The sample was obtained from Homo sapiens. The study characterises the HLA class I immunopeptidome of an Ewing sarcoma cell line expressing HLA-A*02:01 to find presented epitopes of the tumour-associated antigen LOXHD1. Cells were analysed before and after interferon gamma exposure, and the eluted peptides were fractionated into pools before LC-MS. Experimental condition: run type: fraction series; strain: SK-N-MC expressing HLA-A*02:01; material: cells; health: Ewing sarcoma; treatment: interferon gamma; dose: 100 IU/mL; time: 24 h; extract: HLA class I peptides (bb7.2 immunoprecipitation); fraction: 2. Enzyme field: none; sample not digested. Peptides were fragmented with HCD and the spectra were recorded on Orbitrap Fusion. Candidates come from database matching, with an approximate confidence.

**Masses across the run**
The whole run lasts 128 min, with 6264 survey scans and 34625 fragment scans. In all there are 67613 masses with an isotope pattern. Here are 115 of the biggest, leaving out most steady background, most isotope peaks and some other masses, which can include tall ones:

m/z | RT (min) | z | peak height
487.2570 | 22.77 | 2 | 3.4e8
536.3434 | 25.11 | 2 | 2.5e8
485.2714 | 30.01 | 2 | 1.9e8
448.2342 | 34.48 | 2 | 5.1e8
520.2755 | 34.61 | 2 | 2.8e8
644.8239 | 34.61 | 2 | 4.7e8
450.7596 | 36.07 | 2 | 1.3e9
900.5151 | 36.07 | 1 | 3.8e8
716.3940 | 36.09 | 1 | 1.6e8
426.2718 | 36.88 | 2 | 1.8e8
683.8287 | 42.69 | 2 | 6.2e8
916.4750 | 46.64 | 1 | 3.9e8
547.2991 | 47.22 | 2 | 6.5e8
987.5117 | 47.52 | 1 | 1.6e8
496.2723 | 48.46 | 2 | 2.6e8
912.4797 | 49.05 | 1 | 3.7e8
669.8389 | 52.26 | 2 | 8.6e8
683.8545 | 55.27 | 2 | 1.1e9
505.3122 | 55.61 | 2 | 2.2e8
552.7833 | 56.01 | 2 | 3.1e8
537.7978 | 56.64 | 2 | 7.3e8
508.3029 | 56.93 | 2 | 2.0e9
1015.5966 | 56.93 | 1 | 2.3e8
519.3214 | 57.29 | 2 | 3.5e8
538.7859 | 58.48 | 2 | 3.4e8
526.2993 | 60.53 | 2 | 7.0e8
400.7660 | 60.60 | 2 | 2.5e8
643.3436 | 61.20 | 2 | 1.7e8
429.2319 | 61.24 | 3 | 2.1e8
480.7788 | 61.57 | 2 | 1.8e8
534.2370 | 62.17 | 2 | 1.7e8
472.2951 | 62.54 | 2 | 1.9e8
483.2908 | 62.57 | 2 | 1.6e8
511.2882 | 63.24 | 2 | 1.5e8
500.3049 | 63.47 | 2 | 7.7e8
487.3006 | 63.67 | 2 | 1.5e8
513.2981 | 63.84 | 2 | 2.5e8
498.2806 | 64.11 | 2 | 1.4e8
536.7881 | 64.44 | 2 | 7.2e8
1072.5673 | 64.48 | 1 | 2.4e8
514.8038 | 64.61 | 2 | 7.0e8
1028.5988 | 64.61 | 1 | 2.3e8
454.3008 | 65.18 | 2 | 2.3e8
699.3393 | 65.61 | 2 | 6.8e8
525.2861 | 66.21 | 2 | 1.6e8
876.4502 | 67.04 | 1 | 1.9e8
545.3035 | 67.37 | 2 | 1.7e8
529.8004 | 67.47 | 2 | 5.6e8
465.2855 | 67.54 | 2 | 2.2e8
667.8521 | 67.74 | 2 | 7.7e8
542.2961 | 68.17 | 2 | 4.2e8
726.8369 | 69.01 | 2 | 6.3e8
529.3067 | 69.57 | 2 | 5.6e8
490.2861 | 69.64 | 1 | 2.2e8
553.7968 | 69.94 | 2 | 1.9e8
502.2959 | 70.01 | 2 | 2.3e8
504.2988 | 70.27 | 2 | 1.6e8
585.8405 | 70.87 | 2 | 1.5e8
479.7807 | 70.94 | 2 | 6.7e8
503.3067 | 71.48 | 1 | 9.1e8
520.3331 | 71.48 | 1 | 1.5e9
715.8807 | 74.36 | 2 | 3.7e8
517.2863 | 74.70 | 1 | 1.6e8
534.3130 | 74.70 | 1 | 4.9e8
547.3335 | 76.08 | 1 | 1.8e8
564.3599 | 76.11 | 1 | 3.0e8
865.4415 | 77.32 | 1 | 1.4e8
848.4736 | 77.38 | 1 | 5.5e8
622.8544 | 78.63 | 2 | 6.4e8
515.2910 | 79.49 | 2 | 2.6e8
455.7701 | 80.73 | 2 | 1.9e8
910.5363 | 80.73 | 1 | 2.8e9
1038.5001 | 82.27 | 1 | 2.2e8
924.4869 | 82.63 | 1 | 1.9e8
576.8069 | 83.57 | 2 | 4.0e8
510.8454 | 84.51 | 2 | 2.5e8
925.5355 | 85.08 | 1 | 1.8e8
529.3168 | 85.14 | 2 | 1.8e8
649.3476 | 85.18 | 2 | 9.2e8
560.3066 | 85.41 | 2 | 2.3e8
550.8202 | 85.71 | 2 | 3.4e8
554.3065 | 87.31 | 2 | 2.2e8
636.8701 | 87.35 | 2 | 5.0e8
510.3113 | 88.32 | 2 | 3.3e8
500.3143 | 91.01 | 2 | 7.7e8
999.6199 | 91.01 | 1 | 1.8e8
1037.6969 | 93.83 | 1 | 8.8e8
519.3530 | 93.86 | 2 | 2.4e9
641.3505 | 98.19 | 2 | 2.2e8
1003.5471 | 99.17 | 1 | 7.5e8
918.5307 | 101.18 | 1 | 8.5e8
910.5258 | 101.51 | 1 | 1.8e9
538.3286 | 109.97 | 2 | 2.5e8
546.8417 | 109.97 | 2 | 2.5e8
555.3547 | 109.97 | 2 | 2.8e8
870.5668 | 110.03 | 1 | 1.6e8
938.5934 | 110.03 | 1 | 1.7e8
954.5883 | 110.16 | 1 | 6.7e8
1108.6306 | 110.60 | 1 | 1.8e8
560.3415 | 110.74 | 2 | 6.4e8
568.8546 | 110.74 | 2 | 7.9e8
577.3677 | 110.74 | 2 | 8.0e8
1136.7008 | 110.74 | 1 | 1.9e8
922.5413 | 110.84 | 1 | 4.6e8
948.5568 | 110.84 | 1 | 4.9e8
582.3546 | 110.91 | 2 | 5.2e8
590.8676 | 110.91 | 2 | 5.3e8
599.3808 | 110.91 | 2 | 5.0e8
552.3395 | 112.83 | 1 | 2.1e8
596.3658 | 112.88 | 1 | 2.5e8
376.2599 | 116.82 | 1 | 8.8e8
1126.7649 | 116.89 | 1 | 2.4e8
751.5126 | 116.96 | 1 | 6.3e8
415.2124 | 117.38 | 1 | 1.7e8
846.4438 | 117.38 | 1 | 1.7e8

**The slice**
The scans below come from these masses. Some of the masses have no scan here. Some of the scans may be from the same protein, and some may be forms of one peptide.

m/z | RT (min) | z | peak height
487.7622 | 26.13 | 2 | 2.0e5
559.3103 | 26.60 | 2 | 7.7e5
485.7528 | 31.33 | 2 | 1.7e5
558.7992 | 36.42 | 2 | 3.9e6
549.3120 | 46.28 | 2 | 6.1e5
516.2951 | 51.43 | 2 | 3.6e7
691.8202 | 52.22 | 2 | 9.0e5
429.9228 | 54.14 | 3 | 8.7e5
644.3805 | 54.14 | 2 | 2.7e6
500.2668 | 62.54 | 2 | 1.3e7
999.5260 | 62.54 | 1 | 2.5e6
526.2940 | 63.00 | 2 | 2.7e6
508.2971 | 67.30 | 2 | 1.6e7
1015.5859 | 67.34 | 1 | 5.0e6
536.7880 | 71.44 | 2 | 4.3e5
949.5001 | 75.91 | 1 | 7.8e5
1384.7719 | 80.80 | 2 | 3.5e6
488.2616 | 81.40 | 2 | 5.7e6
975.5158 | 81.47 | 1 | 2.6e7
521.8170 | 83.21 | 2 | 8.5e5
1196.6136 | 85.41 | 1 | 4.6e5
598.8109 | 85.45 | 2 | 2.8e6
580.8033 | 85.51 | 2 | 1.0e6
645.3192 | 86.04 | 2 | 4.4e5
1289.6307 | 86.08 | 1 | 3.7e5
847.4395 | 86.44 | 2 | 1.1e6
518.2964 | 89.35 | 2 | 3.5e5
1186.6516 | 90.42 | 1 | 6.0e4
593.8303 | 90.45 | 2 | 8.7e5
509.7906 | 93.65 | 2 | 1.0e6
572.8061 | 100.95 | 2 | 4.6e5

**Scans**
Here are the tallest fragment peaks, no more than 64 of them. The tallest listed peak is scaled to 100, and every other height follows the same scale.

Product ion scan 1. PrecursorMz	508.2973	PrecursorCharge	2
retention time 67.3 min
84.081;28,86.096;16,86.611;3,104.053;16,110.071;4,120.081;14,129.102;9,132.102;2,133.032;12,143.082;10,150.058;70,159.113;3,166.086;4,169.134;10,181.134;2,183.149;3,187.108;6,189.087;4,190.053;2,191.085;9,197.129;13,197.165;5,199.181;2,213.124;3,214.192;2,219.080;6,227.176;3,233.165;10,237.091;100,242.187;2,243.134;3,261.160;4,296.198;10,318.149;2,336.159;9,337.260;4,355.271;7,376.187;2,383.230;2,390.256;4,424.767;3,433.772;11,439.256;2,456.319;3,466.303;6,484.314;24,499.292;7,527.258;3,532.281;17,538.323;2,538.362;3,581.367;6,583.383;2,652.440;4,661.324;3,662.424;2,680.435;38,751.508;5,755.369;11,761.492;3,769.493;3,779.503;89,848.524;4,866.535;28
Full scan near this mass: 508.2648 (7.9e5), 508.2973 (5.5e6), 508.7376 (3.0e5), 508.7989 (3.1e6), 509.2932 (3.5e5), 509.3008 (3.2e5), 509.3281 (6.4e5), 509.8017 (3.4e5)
Best match: KLLEPVVSM (prob. 0.99)
Source protein: Vacuolar protein sorting-associated protein 4B (VPS4B, O75351)
Peak labels: imm K-NH3 at 84.081, imm L/I at 86.096, imm M at 104.053, y1 at 150.058, int(VS-CO) at 159.113, int(PV-CO) at 169.134, int(VS) at 187.108, int(PV) at 197.129, int(LL-CO) at 199.181, a2 at 214.192, y2-H2O at 219.080, int(LL) at 227.176, y2 at 237.091, b2 at 242.187, int(LE) at 243.134, int(PVV) at 296.198, y3-H2O at 318.149, y3 at 336.159, b3-H2O at 337.260, b3 at 355.271, int(PVVS) at 383.230, b7^2+ at 390.256, b8-H2O^2+ at 424.767, b8^2+ at 433.772, int(LEPV) at 439.256, a4 at 456.319, b4-H2O at 466.303, b4 at 484.314, prec-H2O^2+ at 499.292, y5 at 532.281, b5 at 581.367, a6 at 652.440, y6 at 661.324, b6-H2O at 662.424, b6 at 680.435, a7 at 751.508, b7-H2O at 761.492, b7 at 779.503, b8-H2O at 848.524, b8 at 866.535

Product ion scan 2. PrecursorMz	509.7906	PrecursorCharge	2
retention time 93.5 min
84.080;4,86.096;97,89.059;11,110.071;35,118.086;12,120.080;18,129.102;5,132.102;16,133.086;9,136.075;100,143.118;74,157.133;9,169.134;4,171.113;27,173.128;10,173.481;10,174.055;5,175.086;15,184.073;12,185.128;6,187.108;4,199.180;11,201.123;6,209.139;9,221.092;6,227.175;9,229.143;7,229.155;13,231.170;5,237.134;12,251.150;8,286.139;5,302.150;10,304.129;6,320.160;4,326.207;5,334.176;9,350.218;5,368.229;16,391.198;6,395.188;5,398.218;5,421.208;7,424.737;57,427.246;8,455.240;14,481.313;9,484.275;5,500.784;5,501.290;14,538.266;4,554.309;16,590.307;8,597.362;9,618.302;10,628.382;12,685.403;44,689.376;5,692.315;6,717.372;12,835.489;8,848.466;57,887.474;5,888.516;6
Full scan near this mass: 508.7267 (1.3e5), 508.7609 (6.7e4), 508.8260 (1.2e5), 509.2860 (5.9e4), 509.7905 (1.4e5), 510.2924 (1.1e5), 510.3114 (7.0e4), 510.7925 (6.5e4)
Best match: GLYGFLHVI (prob. 0.99)
Source protein: Active breakpoint cluster region-related protein (ABR, Q12979)
Peak labels: imm L/I at 86.096, imm H at 110.071, imm F at 120.080, y1 at 132.102, imm Y at 136.075, a2 at 143.118, b2 at 171.113, int(HV-CO) at 209.139, int(YG) at 221.092, y2 at 231.170, int(HV) at 237.134, int(LH) at 251.150, b3 at 334.176, y3-H2O at 350.218, y3 at 368.229, b4 at 391.198, int(FLH) at 398.218, y7^2+ at 424.737, int(GFLH) at 455.240, y4 at 481.313, prec-H2O^2+ at 500.784, b5 at 538.266, y5 at 628.382, y6 at 685.403, y7 at 848.466, b8 at 887.474

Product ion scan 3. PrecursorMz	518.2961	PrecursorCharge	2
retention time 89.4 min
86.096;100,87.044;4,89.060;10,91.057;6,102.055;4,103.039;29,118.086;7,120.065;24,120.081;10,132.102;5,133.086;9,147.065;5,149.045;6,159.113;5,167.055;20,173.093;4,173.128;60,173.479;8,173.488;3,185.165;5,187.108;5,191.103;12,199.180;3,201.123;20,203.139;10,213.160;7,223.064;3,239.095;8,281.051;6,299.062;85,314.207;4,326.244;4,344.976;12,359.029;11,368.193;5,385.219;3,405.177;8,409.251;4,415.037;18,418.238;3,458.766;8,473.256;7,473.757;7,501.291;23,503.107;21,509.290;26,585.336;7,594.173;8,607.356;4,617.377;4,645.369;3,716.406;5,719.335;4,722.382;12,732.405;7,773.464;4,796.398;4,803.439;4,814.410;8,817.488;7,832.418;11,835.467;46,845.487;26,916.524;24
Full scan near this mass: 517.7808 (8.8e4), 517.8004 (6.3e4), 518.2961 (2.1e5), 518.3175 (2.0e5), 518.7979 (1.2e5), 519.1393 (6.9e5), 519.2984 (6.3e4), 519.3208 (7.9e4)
Best match: SLLDRFLAT (prob. 0.99)
Source protein: Cyclin-I (CCNI, Q14094)
Peak labels: imm L/I at 86.096, y1-H2O at 102.055, y1 at 120.065, imm F at 120.081, y2-H2O at 173.093, a2 at 173.128, y2 at 191.103, b2 at 201.123, b3 at 314.207, int(LDR) at 385.219, y7^2+ at 418.238, b8^2+ at 458.766, prec-H2O^2+ at 509.290, b5 at 585.336, y5 at 607.356, y6 at 722.382, b6 at 732.405, a7 at 817.488, y7 at 835.467, b7 at 845.487, b8 at 916.524

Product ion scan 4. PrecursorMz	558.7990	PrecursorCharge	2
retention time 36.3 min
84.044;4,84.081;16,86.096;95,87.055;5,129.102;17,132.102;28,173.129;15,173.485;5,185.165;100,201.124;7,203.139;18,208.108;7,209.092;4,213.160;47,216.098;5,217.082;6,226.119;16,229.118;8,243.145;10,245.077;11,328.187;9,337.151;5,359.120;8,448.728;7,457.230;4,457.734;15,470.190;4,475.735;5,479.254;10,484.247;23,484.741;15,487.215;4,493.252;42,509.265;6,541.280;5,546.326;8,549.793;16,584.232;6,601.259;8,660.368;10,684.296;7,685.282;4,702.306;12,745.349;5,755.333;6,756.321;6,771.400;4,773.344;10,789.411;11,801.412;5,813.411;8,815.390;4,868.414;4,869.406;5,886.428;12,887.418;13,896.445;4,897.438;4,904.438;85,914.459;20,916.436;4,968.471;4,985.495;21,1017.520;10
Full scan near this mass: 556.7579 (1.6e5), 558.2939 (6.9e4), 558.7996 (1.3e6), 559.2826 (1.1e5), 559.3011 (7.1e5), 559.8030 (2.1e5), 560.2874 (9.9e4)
Best match: VLDENKNTAL (prob. 0.99)
Source protein: Serine/threonine-protein phosphatase 6 regulatory ankyrin repeat subunit C (ANKRD52, Q8NB46)
Peak labels: imm E-H2O at 84.044, imm K-NH3 at 84.081, imm L/I at 86.096, imm N at 87.055, y1 at 132.102, a2 at 185.165, int(LD-CO) at 201.124, y2 at 203.139, b2 at 213.160, int(NT) at 216.098, int(DE-CO) at 217.082, int(LD) at 229.118, int(NK) at 243.145, int(DE) at 245.077, b3 at 328.187, int(DEN) at 359.120, b8-H2O^2+ at 448.728, b4 at 457.230, b8^2+ at 457.734, b9-H2O^2+ at 484.247, b9-NH3^2+ at 484.741, int(DENK) at 487.215, b9^2+ at 493.252, y9^2+ at 509.265, y5 at 546.326, prec-H2O^2+ at 549.793, y6 at 660.368, y7-H2O at 771.400, y7 at 789.411, b7 at 813.411, y8-H2O at 886.428, y8-NH3 at 887.418, b8-H2O at 896.445, b8-NH3 at 897.438, y8 at 904.438, b8 at 914.459, b9-NH3 at 968.471, b9 at 985.495, y9 at 1017.520

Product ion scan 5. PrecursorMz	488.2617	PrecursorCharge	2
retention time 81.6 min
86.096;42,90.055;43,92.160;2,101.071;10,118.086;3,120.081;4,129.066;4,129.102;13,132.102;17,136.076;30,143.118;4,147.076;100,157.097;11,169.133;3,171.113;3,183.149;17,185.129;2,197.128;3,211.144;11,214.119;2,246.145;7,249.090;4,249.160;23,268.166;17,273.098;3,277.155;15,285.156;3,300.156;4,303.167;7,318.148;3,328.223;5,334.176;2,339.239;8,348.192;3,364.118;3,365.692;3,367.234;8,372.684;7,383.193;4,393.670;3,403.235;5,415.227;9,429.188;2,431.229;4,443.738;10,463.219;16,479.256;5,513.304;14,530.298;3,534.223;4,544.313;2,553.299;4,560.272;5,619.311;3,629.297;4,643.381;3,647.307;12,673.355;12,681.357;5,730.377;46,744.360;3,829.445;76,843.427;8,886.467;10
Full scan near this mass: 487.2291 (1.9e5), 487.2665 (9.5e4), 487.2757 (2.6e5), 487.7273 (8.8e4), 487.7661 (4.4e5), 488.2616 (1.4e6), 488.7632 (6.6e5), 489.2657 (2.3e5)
Best match: YLADPLGVGA (prob. 0.99)
Source protein: Uridine diphosphate glucose pyrophosphatase NUDT22 (NUDT22, Q9BRQ3)
Peak labels: imm L/I at 86.096, y1 at 90.055, y2-H2O at 129.066, int(GV-CO) at 129.102, imm Y at 136.076, int(LG-CO) at 143.118, y2 at 147.076, int(GV) at 157.097, int(LG) at 171.113, int(PL-CO) at 183.149, int(LA) at 185.129, int(PL) at 211.144, int(GVG) at 214.119, y3 at 246.145, a2 at 249.160, int(PLG) at 268.166, b2 at 277.155, y4-H2O at 285.156, int(LAD) at 300.156, y4 at 303.167, b3 at 348.192, int(PLGV) at 367.234, int(DPLG) at 383.193, b4 at 463.219, prec-H2O^2+ at 479.256, y6 at 513.304, b5 at 560.272, b6 at 673.355, y8-H2O at 681.357, b7 at 730.377, b8 at 829.445, b9 at 886.467

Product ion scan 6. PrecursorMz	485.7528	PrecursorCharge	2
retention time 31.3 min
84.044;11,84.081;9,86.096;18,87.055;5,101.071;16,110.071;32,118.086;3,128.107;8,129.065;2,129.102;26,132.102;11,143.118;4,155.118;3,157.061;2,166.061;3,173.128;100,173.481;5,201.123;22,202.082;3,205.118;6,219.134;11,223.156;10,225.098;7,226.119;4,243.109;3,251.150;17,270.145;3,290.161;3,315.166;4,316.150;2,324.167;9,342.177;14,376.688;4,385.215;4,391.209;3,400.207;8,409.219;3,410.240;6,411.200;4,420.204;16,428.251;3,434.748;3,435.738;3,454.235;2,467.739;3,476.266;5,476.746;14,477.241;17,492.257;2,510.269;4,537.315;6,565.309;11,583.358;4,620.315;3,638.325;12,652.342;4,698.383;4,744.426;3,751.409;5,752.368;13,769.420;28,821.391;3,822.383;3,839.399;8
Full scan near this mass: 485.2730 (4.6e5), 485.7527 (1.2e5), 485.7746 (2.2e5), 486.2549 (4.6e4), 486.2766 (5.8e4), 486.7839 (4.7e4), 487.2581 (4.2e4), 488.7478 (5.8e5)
Best match: HLGTTQNSL (prob. 0.99)
Source protein: Vacuolar protein sorting-associated protein 4B (VPS4B, O75351)
Peak labels: imm Q-NH3 at 84.044, imm L/I at 86.096, imm N at 87.055, imm Q at 101.071, imm H at 110.071, y1 at 132.102, y2-H2O at 201.123, int(NS) at 202.082, y2 at 219.134, a2 at 223.156, int(QN) at 243.109, b2 at 251.150, b3-H2O at 290.161, y3-H2O at 315.166, y3-NH3 at 316.150, b7^2+ at 376.688, b4-H2O at 391.209, b4 at 409.219, b8-H2O^2+ at 411.200, b8^2+ at 420.204, prec-H2O^2+ at 476.746, prec-NH3^2+ at 477.241, b5-H2O at 492.257, b5 at 510.269, b6-H2O at 620.315, b6 at 638.325, b7 at 752.368, b8-H2O at 821.391, b8 at 839.399
Probable co-eluting peptide: TVADKIHSV/2 at m/z 485.27, with y1 at 118.086, y2 at 205.118, y3 at 342.177, y5 at 583.358, y6 at 698.383, y7 at 769.420

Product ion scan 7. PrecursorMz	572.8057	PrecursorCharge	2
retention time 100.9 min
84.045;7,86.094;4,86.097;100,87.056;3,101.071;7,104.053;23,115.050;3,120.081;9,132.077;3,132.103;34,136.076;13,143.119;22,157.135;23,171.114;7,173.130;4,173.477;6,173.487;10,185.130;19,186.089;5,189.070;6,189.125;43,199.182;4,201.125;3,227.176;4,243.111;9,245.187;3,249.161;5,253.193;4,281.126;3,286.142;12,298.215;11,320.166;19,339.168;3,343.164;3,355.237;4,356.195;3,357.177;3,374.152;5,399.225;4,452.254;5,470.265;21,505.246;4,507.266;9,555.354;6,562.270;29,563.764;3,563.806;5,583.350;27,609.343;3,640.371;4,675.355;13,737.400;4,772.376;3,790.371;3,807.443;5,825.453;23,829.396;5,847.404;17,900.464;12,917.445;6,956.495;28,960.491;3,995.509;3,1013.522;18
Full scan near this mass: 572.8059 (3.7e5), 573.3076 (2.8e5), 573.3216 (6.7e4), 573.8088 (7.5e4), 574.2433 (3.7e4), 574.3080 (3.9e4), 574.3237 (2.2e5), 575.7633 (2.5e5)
Best match: ALLGDIGGQMGL (prob. 0.50); else ALLGDLGGQMGL (prob. 0.50)
Source protein: Acid-sensing ion channel 2 (ASIC2, Q16515) (or a close relative)
Peak labels (first sequence): imm Q-NH3 at 84.045, imm L/I at 86.097, int(GG-CO) at 87.056, imm Q at 101.071, imm M at 104.053, int(GG) at 115.050, y1 at 132.103, a2 at 157.135, y2-H2O at 171.114, b2 at 185.130, int(GQ) at 186.089, int(MG) at 189.070, y2 at 189.125, int(LL-CO) at 199.182, int(LL) at 227.176, int(GGQ) at 243.111, int(LGD) at 286.142, b3 at 298.215, y3 at 320.166, int(GDIG) at 343.164, b4 at 355.237, int(IGGQ) at 356.195, int(GGQM) at 374.152, int(LLGD) at 399.225, b5-H2O at 452.254, b5 at 470.265, y5 at 505.246, a6 at 555.354, y6 at 562.270, prec-H2O^2+ at 563.806, b6 at 583.350, b7 at 640.371, y7 at 675.355, y8-H2O at 772.376, b9-H2O at 807.443, b9 at 825.453, y9-H2O at 829.396, y9 at 847.404, b10 at 956.495, y10 at 960.491, b11-H2O at 995.509, b11 at 1013.522

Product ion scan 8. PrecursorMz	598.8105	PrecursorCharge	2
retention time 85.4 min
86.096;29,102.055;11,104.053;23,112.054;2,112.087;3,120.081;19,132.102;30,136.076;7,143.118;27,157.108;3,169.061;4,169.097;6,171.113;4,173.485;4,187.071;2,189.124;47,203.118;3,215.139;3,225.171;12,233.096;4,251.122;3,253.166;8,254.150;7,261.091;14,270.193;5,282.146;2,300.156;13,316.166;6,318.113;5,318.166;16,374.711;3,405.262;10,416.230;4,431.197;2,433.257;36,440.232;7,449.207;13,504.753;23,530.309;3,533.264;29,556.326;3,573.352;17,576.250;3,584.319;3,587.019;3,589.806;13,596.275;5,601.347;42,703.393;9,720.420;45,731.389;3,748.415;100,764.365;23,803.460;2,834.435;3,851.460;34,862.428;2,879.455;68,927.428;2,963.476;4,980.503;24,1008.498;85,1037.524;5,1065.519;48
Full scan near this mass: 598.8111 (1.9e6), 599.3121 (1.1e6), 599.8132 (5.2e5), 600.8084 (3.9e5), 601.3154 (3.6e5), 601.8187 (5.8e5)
Best match: RLYPAFMEGI (prob. 0.99)
Source protein: Active breakpoint cluster region-related protein (ABR, Q12979)
Peak labels: imm L/I at 86.096, imm E at 102.055, imm M at 104.053, imm R-NH3 at 112.087, imm F at 120.081, y1 at 132.102, imm Y at 136.076, int(EG-H2O) at 169.061, int(PA) at 169.097, y2-H2O at 171.113, int(EG) at 187.071, y2 at 189.124, int(ME-CO) at 233.096, b2-NH3 at 253.166, int(ME) at 261.091, b2 at 270.193, y3-H2O at 300.156, int(PAF) at 316.166, int(MEG) at 318.113, y3 at 318.166, b6^2+ at 374.711, a3 at 405.262, b3-NH3 at 416.230, y4-H2O at 431.197, b3 at 433.257, b7^2+ at 440.232, y4 at 449.207, b8^2+ at 504.753, b4 at 530.309, b9^2+ at 533.264, a5 at 573.352, int(PAFME) at 576.250, b5-NH3 at 584.319, prec-H2O^2+ at 589.806, y5 at 596.275, b5 at 601.347, a6 at 720.420, b6-NH3 at 731.389, b6 at 748.415, y7 at 764.365, a7 at 851.460, b7-NH3 at 862.428, b7 at 879.455, y8 at 927.428, a8 at 980.503, b8 at 1008.498, a9 at 1037.524, b9 at 1065.519

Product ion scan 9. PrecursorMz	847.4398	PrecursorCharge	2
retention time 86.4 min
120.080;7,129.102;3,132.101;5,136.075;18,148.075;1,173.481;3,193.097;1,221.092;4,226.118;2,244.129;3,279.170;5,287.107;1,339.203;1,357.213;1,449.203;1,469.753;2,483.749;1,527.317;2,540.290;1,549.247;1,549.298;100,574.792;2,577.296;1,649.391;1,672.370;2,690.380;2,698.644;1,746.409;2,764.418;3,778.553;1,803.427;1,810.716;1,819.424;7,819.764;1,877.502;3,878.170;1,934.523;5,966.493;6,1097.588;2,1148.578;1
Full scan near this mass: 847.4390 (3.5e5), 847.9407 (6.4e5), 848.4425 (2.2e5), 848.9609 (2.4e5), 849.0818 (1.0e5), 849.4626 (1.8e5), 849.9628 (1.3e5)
Best match: unassigned

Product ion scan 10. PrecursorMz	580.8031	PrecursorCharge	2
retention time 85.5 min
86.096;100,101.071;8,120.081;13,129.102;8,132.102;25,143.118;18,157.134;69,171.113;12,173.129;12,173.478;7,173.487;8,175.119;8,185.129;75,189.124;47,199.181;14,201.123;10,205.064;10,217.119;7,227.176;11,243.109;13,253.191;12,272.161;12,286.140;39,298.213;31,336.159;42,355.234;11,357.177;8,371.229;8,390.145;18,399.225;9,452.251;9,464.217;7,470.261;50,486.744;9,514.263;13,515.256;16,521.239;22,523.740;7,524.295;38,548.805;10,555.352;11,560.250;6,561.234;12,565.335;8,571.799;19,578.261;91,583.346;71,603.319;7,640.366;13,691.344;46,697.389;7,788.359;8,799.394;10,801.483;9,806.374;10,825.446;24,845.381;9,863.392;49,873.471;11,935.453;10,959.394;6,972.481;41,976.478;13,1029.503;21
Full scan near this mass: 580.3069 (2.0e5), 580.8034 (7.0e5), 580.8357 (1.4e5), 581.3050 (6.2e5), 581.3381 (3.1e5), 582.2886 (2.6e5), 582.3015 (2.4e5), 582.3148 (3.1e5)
Best match: ALLGDIGGQM(ox)GL (prob. 0.50); else ALLGDLGGQM(ox)GL (prob. 0.50)
Source protein: Acid-sensing ion channel 2 (ASIC2, Q16515) (or a close relative)
Peak labels (first sequence): imm L/I at 86.096, imm Q at 101.071, y1 at 132.102, a2 at 157.134, y2-H2O at 171.113, b2 at 185.129, y2 at 189.124, int(LL-CO) at 199.181, int(M(ox)G) at 205.064, int(LL) at 227.176, int(GGQ) at 243.109, y3-CH4SO at 272.161, int(LGD) at 286.140, b3 at 298.213, y3 at 336.159, b4 at 355.234, int(GGQM(ox)) at 390.145, int(LLGD) at 399.225, b5-H2O at 452.251, y4 at 464.217, b5 at 470.261, y6-CH4SO at 514.263, y5 at 521.239, prec-CH4SO^2+ at 548.805, a6 at 555.352, y6-NH3 at 561.234, b6-H2O at 565.335, prec-H2O^2+ at 571.799, y6 at 578.261, b6 at 583.346, b7 at 640.366, y7 at 691.344, b8 at 697.389, y8-H2O at 788.359, y9-CH4SO at 799.394, y8 at 806.374, b9 at 825.446, y9-H2O at 845.381, y9 at 863.392, b10 at 972.481, y10 at 976.478, b11 at 1029.503

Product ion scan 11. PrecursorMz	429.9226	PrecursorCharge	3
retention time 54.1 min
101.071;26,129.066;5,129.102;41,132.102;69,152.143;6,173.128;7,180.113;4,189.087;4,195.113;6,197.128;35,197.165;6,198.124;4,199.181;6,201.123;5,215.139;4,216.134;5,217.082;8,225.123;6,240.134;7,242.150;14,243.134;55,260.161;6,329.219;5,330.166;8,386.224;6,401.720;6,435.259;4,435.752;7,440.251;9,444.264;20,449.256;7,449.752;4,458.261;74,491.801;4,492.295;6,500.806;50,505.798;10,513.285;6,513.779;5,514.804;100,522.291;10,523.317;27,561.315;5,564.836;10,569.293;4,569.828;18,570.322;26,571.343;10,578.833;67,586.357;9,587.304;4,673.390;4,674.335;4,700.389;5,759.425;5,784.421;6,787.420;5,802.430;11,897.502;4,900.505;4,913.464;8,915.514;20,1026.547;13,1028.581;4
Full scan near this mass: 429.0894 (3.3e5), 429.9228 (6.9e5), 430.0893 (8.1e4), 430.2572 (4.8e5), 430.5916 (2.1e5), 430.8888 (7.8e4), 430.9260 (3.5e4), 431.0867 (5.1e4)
Best match: KSLEKSELIQL (prob. 0.99)
Source protein: Exocyst complex component 7 (EXOC7, Q9UPT5)
Peak labels: imm Q at 101.071, y1 at 132.102, int(SL-CO) at 173.128, int(SE-CO) at 189.087, b2-H2O at 198.124, int(SL) at 201.123, b2 at 216.134, int(SE) at 217.082, y2-H2O at 242.150, y2-NH3 at 243.134, y2 at 260.161, b3 at 329.219, int(SLE) at 330.166, b7^2+ at 401.720, b4-H2O at 440.251, b8-H2O^2+ at 449.256, b8-NH3^2+ at 449.752, b4 at 458.261, b9-H2O^2+ at 505.798, b9^2+ at 514.804, b10-H2O^2+ at 569.828, b10-NH3^2+ at 570.322, b10^2+ at 578.833, b5 at 586.357, b6 at 673.390, b7-H2O at 784.421, b7 at 802.430, b8-H2O at 897.502, b8 at 915.514

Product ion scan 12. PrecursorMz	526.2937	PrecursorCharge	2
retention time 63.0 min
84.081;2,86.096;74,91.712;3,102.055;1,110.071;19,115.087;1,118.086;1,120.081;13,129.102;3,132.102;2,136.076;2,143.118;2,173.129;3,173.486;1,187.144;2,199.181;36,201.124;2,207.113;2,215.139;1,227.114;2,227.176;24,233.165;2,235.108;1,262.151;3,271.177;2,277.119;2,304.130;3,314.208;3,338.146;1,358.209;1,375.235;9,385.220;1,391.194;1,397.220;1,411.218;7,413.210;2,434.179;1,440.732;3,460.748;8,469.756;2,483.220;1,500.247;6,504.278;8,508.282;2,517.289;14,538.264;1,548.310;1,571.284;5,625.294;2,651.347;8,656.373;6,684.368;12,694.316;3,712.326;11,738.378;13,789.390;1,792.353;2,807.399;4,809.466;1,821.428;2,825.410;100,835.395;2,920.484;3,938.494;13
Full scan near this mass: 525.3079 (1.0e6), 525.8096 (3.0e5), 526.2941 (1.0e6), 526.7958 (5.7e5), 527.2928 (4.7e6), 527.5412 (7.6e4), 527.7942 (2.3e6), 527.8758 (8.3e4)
Best match: ILSSFESRL (prob. 0.99)
Source protein: Exocyst complex component 7 (EXOC7, Q9UPT5)
Peak labels: imm L/I at 86.096, imm E at 102.055, imm F at 120.081, y1 at 132.102, int(LS-CO) at 173.129, a2 at 199.181, int(LS) at 201.124, int(SF-CO) at 207.113, b2 at 227.176, int(SF) at 235.108, y2-NH3 at 271.177, int(FE) at 277.119, b3 at 314.208, y3-NH3 at 358.209, y3 at 375.235, y7^2+ at 413.210, b8^2+ at 460.748, y8^2+ at 469.756, y4 at 504.278, prec-H2O^2+ at 517.289, b5 at 548.310, y5 at 651.347, y6 at 738.378, y7-H2O at 807.399, y7 at 825.410, b8 at 920.484, y8 at 938.494
Probable co-eluting peptide: RLDDAIHVL/2 at m/z 526.30, with b3 at 385.220, b4 at 500.247, b5 at 571.284, b6 at 684.368, b7 at 821.428

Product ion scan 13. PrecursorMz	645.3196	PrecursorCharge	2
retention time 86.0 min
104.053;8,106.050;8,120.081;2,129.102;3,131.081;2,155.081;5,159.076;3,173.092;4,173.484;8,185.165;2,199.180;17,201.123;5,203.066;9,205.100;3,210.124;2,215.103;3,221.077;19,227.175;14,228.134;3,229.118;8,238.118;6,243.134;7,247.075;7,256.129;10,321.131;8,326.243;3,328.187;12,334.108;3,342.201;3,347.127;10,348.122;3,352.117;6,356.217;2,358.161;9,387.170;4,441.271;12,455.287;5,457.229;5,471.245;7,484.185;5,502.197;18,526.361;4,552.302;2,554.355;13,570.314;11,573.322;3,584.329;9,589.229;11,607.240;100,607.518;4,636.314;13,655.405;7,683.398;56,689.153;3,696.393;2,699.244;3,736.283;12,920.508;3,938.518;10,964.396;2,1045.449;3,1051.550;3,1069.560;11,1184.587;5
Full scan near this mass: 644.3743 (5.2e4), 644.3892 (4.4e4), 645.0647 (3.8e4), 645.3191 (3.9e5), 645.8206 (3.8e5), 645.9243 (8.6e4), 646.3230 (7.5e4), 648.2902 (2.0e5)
Best match: ILVDLEPGTMDS (prob. 0.99)
Source protein: Tubulin beta chain (TUBB, P07437) (or a close relative)
Peak labels: imm M at 104.053, y1 at 106.050, int(GT-CO) at 131.081, int(PG) at 155.081, int(GT) at 159.076, a2 at 199.180, int(DL-CO) at 201.123, y2-H2O at 203.066, int(VD) at 215.103, y2 at 221.077, b2 at 227.175, int(DL) at 229.118, int(PGT-H2O) at 238.118, int(LE) at 243.134, int(MD) at 247.075, int(PGT) at 256.129, b3 at 326.243, int(LVD) at 328.187, y3-H2O at 334.108, int(TMD) at 348.122, y3 at 352.117, int(DLE) at 358.161, int(PGTM) at 387.170, b4 at 441.271, int(VDLE) at 457.229, int(PGTMD) at 502.197, a5 at 526.361, b5 at 554.355, y6-H2O at 589.229, y6 at 607.240, prec-H2O^2+ at 636.314, a6 at 655.405, b6 at 683.398, y7 at 736.283, b9-H2O at 920.508, b9 at 938.518, y9 at 964.396, y10-H2O at 1045.449, b10-H2O at 1051.550, b10 at 1069.560, b11 at 1184.587

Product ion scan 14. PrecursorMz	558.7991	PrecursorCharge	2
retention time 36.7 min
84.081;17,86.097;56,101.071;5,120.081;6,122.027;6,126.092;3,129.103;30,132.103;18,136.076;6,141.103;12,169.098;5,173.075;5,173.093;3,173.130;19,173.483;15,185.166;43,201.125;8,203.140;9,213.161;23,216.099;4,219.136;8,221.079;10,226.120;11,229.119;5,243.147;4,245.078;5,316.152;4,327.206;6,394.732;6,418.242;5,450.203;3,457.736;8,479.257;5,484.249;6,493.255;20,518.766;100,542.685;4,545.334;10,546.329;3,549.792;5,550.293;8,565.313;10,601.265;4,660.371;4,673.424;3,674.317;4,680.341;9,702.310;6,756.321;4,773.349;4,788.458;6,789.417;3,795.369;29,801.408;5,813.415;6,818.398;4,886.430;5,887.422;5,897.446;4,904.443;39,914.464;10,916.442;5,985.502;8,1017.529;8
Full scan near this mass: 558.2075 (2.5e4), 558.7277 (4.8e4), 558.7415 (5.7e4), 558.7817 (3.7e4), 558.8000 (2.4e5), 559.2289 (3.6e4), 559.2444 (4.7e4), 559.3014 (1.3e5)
Same precursor as scan 4 and at about the same time. Recurring here: that scan's b9^2+, y1, y2, y5, y6, y7, y8 and y9.
Best match: VLDENKNTAL (prob. 0.99)
Source protein: Serine/threonine-protein phosphatase 6 regulatory ankyrin repeat subunit C (ANKRD52, Q8NB46)
Peak labels: imm K-NH3 at 84.081, imm L/I at 86.097, y1 at 132.103, int(TA) at 173.093, a2 at 185.166, int(LD-CO) at 201.125, y2 at 203.140, b2 at 213.161, int(NT) at 216.099, int(LD) at 229.119, int(NK) at 243.147, int(DE) at 245.078, b8^2+ at 457.736, b9-H2O^2+ at 484.249, b9^2+ at 493.255, y5 at 546.329, prec-H2O^2+ at 549.792, prec-NH3^2+ at 550.293, y6 at 660.371, y7 at 789.417, b7 at 813.415, y8-H2O at 886.430, y8-NH3 at 887.422, y8 at 904.443, b8 at 914.464, b9 at 985.502, y9 at 1017.529

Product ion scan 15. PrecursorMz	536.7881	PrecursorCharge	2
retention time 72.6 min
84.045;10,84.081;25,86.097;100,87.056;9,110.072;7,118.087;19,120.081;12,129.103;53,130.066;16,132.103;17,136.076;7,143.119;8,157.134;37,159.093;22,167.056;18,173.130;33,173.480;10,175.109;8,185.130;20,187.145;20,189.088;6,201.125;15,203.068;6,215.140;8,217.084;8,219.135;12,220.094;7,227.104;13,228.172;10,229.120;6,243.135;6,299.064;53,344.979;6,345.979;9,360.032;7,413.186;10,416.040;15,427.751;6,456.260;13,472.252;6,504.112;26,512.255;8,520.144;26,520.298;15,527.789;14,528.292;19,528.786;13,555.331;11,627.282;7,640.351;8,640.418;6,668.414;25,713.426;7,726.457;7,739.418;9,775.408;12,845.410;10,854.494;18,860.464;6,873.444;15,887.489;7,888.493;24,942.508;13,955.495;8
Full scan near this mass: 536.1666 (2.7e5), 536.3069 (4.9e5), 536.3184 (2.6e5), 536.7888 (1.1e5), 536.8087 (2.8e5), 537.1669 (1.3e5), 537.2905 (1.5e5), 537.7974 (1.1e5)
Best match: KVPEWVDTV (prob. 0.90)
Source protein: Small ribosomal subunit protein eS19 (RPS19, P39019)
Peak labels: imm E-H2O at 84.045, imm K-NH3 at 84.081, y1 at 118.087, imm W at 159.093, y2-H2O at 201.125, y2 at 219.135, b2 at 228.172, prec-H2O^2+ at 527.789, b5 at 640.351, b6 at 739.418, y7 at 845.410, b8 at 955.495

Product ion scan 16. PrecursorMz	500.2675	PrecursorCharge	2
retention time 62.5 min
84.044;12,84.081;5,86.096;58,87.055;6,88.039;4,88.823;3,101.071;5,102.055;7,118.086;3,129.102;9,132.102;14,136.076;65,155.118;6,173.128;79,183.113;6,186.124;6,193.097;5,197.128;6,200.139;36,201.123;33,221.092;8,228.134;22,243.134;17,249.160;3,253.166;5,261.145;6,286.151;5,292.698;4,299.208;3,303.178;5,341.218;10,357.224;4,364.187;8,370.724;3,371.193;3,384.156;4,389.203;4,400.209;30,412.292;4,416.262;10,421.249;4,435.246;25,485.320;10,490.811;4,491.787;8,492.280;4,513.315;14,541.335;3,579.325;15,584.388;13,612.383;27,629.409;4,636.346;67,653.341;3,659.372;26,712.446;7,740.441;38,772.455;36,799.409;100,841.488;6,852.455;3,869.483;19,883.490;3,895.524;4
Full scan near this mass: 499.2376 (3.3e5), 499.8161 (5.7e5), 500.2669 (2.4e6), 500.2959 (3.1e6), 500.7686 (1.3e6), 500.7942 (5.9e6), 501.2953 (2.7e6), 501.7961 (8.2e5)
Best match: SLYGYLRGA (prob. 0.99)
Source protein: Ribosome biogenesis protein BMS1 homolog (BMS1, Q14692)
Peak labels: imm L/I at 86.096, imm Y at 136.076, a2 at 173.128, b2-H2O at 183.113, int(YG-CO) at 193.097, b2 at 201.123, int(YG) at 221.092, y3-NH3 at 286.151, y3 at 303.178, b3 at 364.187, int(YGY) at 384.156, y7^2+ at 400.209, y4 at 416.262, y5 at 579.325, y6 at 636.346, y7 at 799.409
Probable co-eluting peptide: SLRGVVQEL/2 at m/z 500.79, with y1 at 132.102, y2 at 261.145, b3 at 357.224, y3 at 389.203, b5 at 513.315, b6 at 612.383, b7 at 740.441, b8 at 869.483

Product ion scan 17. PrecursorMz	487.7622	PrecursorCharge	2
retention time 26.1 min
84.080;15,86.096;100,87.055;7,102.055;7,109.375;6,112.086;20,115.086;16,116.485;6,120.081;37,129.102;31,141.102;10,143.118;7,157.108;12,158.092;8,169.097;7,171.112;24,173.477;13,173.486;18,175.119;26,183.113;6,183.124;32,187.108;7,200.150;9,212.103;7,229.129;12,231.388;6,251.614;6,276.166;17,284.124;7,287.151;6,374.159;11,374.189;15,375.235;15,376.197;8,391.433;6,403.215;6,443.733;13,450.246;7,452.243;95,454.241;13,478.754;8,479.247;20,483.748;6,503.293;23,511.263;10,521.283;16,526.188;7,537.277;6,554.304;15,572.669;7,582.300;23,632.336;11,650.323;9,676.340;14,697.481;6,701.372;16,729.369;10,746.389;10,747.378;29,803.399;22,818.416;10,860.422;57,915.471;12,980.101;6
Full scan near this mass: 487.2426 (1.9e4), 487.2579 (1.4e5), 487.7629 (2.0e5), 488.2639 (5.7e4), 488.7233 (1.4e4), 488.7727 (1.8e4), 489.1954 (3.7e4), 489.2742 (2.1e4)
Best match: RAPEGAFRA (prob. 0.99)
Source protein: Ribosome biogenesis protein BMS1 homolog (BMS1, Q14692)
Peak labels: imm E at 102.055, imm R-NH3 at 112.086, imm F at 120.081, a2 at 200.150, y2-NH3 at 229.129, int(PEG) at 284.124, y7^2+ at 374.189, y3-NH3 at 376.197, b4 at 454.241, prec-H2O^2+ at 478.754, prec-NH3^2+ at 479.247, b5 at 511.263, y5 at 521.283, a6 at 554.304, b6 at 582.300, y6 at 650.323, a7 at 701.372, b7 at 729.369, y7 at 747.378, y8 at 818.416

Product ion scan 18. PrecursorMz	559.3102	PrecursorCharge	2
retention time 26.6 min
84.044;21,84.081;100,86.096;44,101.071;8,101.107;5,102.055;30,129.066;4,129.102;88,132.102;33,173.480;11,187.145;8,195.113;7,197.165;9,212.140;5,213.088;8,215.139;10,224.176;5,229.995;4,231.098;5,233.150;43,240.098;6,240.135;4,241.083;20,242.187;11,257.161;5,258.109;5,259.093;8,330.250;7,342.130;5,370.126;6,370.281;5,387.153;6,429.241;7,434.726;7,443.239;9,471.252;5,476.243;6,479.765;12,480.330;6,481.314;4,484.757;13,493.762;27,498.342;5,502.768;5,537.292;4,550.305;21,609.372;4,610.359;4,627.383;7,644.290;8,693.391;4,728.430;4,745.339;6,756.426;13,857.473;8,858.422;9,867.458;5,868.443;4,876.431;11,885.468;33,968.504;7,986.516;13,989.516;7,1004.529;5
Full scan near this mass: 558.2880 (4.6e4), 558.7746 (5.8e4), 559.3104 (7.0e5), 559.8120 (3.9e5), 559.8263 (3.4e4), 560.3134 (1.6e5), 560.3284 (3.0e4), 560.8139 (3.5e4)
Best match: KLKQEEETL (prob. 0.99)
Source protein: Exocyst complex component 7 (EXOC7, Q9UPT5)
Peak labels: imm E-H2O at 84.044, imm K-NH3 at 84.081, imm L/I at 86.096, imm Q at 101.071, a1 at 101.107, imm E at 102.055, y1 at 132.102, int(ET-H2O) at 213.088, y2-H2O at 215.139, b2-H2O at 224.176, int(ET) at 231.098, y2 at 233.150, int(QE-H2O) at 240.098, int(EE-H2O) at 241.083, b2 at 242.187, int(KQ) at 257.161, int(QE) at 258.109, int(EE) at 259.093, b3 at 370.281, int(QEE) at 387.153, b7-NH3^2+ at 434.726, b7^2+ at 443.239, b4-H2O at 480.330, b4-NH3 at 481.314, b8-H2O^2+ at 484.757, b8^2+ at 493.762, b4 at 498.342, prec-H2O^2+ at 550.305, b5-H2O at 609.372, b5-NH3 at 610.359, b5 at 627.383, a6 at 728.430, b6 at 756.426, a7 at 857.473, y7-H2O at 858.422, b7-H2O at 867.458, b7-NH3 at 868.443, y7 at 876.431, b7 at 885.468, b8-H2O at 968.504, b8 at 986.516, y8 at 989.516

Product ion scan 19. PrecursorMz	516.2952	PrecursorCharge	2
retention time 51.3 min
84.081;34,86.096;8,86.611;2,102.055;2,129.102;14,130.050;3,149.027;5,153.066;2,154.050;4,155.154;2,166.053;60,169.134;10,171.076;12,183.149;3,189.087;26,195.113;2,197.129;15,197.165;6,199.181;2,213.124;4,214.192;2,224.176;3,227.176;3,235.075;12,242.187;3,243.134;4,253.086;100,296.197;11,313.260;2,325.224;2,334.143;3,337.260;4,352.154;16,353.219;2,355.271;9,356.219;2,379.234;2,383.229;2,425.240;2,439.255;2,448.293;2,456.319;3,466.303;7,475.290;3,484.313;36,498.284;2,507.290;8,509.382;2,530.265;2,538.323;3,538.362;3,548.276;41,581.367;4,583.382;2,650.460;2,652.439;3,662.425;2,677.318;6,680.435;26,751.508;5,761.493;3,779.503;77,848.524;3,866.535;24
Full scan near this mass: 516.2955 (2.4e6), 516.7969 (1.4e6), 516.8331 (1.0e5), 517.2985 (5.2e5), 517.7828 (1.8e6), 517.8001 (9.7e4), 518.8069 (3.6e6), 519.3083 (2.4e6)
Compared with scan 1, the neutral mass is about 16.00 Da heavier. Recurring here: scan 1's b2, b3, b4, b5, b6, b7 and b8. Shifted by that mass: that scan's y1 to 166.053, y2 to 253.086, y3 to 352.154, y5 to 548.276, y6 to 677.318.
Best match: KLLEPVVSM(ox) (prob. 0.99)
Source protein: Vacuolar protein sorting-associated protein 4B (VPS4B, O75351)
Peak labels: imm K-NH3 at 84.081, imm L/I at 86.096, imm E at 102.055, y1 at 166.053, int(PV-CO) at 169.134, y2-CH4SO at 189.087, int(PV) at 197.129, int(LL-CO) at 199.181, a2 at 214.192, b2-H2O at 224.176, int(LL) at 227.176, y2-H2O at 235.075, b2 at 242.187, int(LE) at 243.134, y2 at 253.086, int(PVV) at 296.197, y3-H2O at 334.143, b3-H2O at 337.260, y3 at 352.154, b3 at 355.271, int(LLE) at 356.219, int(PVVS) at 383.229, int(EPVV) at 425.240, int(LEPV) at 439.255, a4 at 456.319, b4-H2O at 466.303, b4 at 484.313, prec-H2O^2+ at 507.290, y5-H2O at 530.265, y5 at 548.276, b5 at 581.367, a6 at 652.439, b6-H2O at 662.425, y6 at 677.318, b6 at 680.435, a7 at 751.508, b7-H2O at 761.493, b7 at 779.503, b8-H2O at 848.524, b8 at 866.535

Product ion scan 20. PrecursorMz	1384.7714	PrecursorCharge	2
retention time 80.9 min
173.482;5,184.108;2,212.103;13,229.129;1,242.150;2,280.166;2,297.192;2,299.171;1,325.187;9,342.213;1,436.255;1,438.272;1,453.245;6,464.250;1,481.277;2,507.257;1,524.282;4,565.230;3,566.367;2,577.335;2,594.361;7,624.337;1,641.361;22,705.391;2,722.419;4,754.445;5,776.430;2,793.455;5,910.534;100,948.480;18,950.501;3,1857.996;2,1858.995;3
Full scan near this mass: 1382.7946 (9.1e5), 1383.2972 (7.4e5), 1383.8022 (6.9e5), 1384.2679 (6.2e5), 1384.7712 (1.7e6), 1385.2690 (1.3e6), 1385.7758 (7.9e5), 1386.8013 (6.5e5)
Best match: no reliable match

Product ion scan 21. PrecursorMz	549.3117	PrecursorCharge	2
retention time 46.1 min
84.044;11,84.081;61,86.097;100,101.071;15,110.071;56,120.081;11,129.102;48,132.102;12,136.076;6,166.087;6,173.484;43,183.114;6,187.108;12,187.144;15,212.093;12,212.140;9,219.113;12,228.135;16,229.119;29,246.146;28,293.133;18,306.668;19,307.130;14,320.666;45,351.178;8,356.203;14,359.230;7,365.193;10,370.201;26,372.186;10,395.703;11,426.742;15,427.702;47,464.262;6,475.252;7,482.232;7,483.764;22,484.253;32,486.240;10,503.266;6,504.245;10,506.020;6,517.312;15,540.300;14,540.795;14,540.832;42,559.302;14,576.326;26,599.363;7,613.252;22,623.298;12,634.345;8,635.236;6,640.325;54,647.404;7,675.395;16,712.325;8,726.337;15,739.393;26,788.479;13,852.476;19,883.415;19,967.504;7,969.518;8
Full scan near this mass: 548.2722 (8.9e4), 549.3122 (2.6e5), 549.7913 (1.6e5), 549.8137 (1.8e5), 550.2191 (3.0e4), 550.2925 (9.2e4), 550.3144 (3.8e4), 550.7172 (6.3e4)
Best match: KM(ox)LNHVLNI (prob. 0.99)
Source protein: N-alpha-acetyltransferase 50 (NAA50, Q9GZZ1)
Peak labels: imm K-NH3 at 84.081, imm L/I at 86.097, imm H at 110.071, y1 at 132.102, b2-CH4SO at 212.140, y2-H2O at 228.135, y2-NH3 at 229.119, y2 at 246.146, b5^2+ at 320.666, int(NHV) at 351.178, y3 at 359.230, int(LNH) at 365.193, b6^2+ at 370.201, b7^2+ at 426.742, int(LNHV) at 464.262, b8-NH3^2+ at 475.252, b8^2+ at 483.764, b4-NH3 at 486.240, b4 at 503.266, prec-CH4SO^2+ at 517.312, prec-NH3^2+ at 540.795, b5-CH4SO at 576.326, b5-NH3 at 623.298, b5 at 640.325, b6-CH4SO at 675.395, b6 at 739.393, b7-CH4SO at 788.479, b7 at 852.476, y8 at 969.518

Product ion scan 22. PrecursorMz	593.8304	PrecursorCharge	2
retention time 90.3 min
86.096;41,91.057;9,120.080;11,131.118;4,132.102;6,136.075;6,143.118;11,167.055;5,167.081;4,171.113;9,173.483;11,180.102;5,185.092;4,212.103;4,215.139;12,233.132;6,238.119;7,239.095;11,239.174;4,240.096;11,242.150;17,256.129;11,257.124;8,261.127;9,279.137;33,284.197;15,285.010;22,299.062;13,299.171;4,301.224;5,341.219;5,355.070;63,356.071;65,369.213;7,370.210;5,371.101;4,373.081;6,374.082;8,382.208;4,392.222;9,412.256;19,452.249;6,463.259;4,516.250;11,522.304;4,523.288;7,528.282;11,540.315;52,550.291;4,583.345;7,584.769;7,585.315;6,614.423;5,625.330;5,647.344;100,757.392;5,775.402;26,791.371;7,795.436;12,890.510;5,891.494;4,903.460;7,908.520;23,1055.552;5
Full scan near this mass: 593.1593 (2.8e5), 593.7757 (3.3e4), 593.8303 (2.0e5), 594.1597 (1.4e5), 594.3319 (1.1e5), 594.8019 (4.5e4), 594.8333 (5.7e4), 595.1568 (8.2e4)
Best match: GLLQQPSALM(ox)L (prob. 0.99)
Source protein: Large ribosomal subunit protein uL2m (MRPL2, Q5T653)
Peak labels: imm L/I at 86.096, y1 at 132.102, a2 at 143.118, int(PS-H2O) at 167.081, b2 at 171.113, int(PS) at 185.092, y2-CH4SO at 215.139, int(PSA-H2O) at 238.119, int(LQ) at 242.150, int(PSA) at 256.129, int(QQ) at 257.124, y2-H2O at 261.127, y2 at 279.137, b3 at 284.197, int(PSAL) at 369.213, int(LQQ) at 370.210, y3 at 392.222, b4 at 412.256, y4 at 463.259, int(PSALM(ox)) at 516.250, b5-H2O at 522.304, b5-NH3 at 523.288, b5 at 540.315, y5 at 550.291, y6-CH4SO at 583.345, prec-NH3^2+ at 585.315, y6 at 647.344, y7-H2O at 757.392, y7 at 775.402, b8 at 795.436, b9-H2O at 890.510, b9-NH3 at 891.494, y8 at 903.460, b9 at 908.520, b10 at 1055.552

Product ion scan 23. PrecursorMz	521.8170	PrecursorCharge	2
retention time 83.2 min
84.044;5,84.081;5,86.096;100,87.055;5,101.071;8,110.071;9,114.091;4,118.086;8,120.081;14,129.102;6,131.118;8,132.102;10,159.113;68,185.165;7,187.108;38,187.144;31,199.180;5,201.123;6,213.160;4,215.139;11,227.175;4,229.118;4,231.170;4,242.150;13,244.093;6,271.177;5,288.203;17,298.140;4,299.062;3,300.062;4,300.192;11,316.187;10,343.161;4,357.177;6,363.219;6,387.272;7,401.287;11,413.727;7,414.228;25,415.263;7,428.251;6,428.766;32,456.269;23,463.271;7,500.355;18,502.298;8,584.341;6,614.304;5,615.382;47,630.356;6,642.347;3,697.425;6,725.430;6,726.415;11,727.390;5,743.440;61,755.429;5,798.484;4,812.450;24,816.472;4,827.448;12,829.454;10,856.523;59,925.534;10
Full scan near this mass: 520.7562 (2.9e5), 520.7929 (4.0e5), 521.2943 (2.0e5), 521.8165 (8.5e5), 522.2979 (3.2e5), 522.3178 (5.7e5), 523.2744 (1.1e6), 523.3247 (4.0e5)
Best match: SVLQDVIRI (prob. 0.99)
Source protein: Exocyst complex component 7 (EXOC7, Q9UPT5)
Peak labels: imm Q-NH3 at 84.044, imm L/I at 86.096, imm Q at 101.071, y1-H2O at 114.091, y1 at 132.102, a2 at 159.113, int(VL-CO) at 185.165, b2 at 187.108, int(VL) at 213.160, int(LQ) at 242.150, int(QD) at 244.093, y2-NH3 at 271.177, y2 at 288.203, b3 at 300.192, int(QDV) at 343.161, int(LQD) at 357.177, y6-H2O^2+ at 363.219, y3 at 401.287, b4 at 428.251, y7^2+ at 428.766, b8^2+ at 456.269, y4 at 500.355, y5 at 615.382, b6 at 642.347, y6-H2O at 725.430, y6-NH3 at 726.415, y6 at 743.440, b7 at 755.429, y7 at 856.523
Probable co-eluting peptide: KQVDLIDLV/2 at m/z 521.81, with y1 at 118.086, y2 at 231.170, b5 at 584.341, b6 at 697.425, b7 at 812.450, b8 at 925.534

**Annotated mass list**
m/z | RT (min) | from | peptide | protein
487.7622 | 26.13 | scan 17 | RAPEGAFRA | BMS1
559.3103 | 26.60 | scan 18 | KLKQEEETL | EXOC7
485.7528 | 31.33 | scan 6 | HLGTTQNSL | VPS4B
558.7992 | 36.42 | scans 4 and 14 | VLDENKNTAL | ANKRD52
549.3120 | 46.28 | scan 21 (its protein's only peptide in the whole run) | KM(ox)LNHVLNI | NAA50 (rests on one peptide)
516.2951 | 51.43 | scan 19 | KLLEPVVSM(ox) | VPS4B
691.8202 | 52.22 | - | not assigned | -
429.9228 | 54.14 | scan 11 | KSLEKSELIQL | EXOC7
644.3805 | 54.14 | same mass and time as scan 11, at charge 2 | KSLEKSELIQL | EXOC7
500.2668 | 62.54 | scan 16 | SLYGYLRGA | BMS1
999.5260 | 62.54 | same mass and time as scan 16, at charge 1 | SLYGYLRGA | BMS1
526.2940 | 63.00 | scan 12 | ILSSFESRL | EXOC7
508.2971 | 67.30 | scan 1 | KLLEPVVSM | VPS4B
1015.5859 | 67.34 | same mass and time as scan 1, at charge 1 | KLLEPVVSM | VPS4B
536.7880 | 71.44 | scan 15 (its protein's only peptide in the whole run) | KVPEWVDTV | RPS19 (rests on one peptide)
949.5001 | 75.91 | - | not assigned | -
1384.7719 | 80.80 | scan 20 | not assigned | -
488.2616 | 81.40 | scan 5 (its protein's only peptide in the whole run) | YLADPLGVGA | NUDT22 (rests on one peptide)
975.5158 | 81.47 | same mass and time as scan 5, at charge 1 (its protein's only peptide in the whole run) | YLADPLGVGA | NUDT22 (rests on one peptide)
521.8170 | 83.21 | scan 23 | SVLQDVIRI | EXOC7
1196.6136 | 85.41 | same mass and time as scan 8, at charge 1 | RLYPAFMEGI | ABR
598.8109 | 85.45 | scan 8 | RLYPAFMEGI | ABR
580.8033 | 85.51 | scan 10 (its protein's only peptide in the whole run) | ALLGDIGGQM(ox)GL (I or L uncertain) | ASIC2 (or a close relative) (rests on one peptide)
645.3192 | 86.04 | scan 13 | ILVDLEPGTMDS | TUBB (or a close relative)
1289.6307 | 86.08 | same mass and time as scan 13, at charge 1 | ILVDLEPGTMDS | TUBB (or a close relative)
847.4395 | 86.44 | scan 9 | not assigned | -
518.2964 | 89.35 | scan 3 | SLLDRFLAT | CCNI
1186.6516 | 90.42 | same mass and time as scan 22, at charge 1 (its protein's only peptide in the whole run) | GLLQQPSALM(ox)L | MRPL2 (rests on one peptide)
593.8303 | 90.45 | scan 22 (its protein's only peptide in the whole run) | GLLQQPSALM(ox)L | MRPL2 (rests on one peptide)
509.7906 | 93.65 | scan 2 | GLYGFLHVI | ABR
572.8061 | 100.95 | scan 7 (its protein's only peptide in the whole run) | ALLGDIGGQMGL (I or L uncertain) | ASIC2 (or a close relative) (rests on one peptide)

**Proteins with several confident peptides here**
- Scans 1, 6 and 19: 2 peptides of Vacuolar protein sorting-associated protein 4B (VPS4B, O75351). These scans cover residues 313-321 and 403-411 of its 444 residues.
- Scans 2 and 8: 2 peptides of Active breakpoint cluster region-related protein (ABR, Q12979). These scans cover residues 501-509 and 736-745 of its 859 residues.
- Scans 11, 12, 18 and 23: 4 peptides of Exocyst complex component 7 (EXOC7, Q9UPT5). These scans cover residues 17-25, 45-53, 194-202 and 586-596 of its 735 residues.
- Scans 16 and 17: 2 peptides of Ribosome biogenesis protein BMS1 homolog (BMS1, Q14692). These scans cover residues 281-289 and 1076-1084 of its 1282 residues.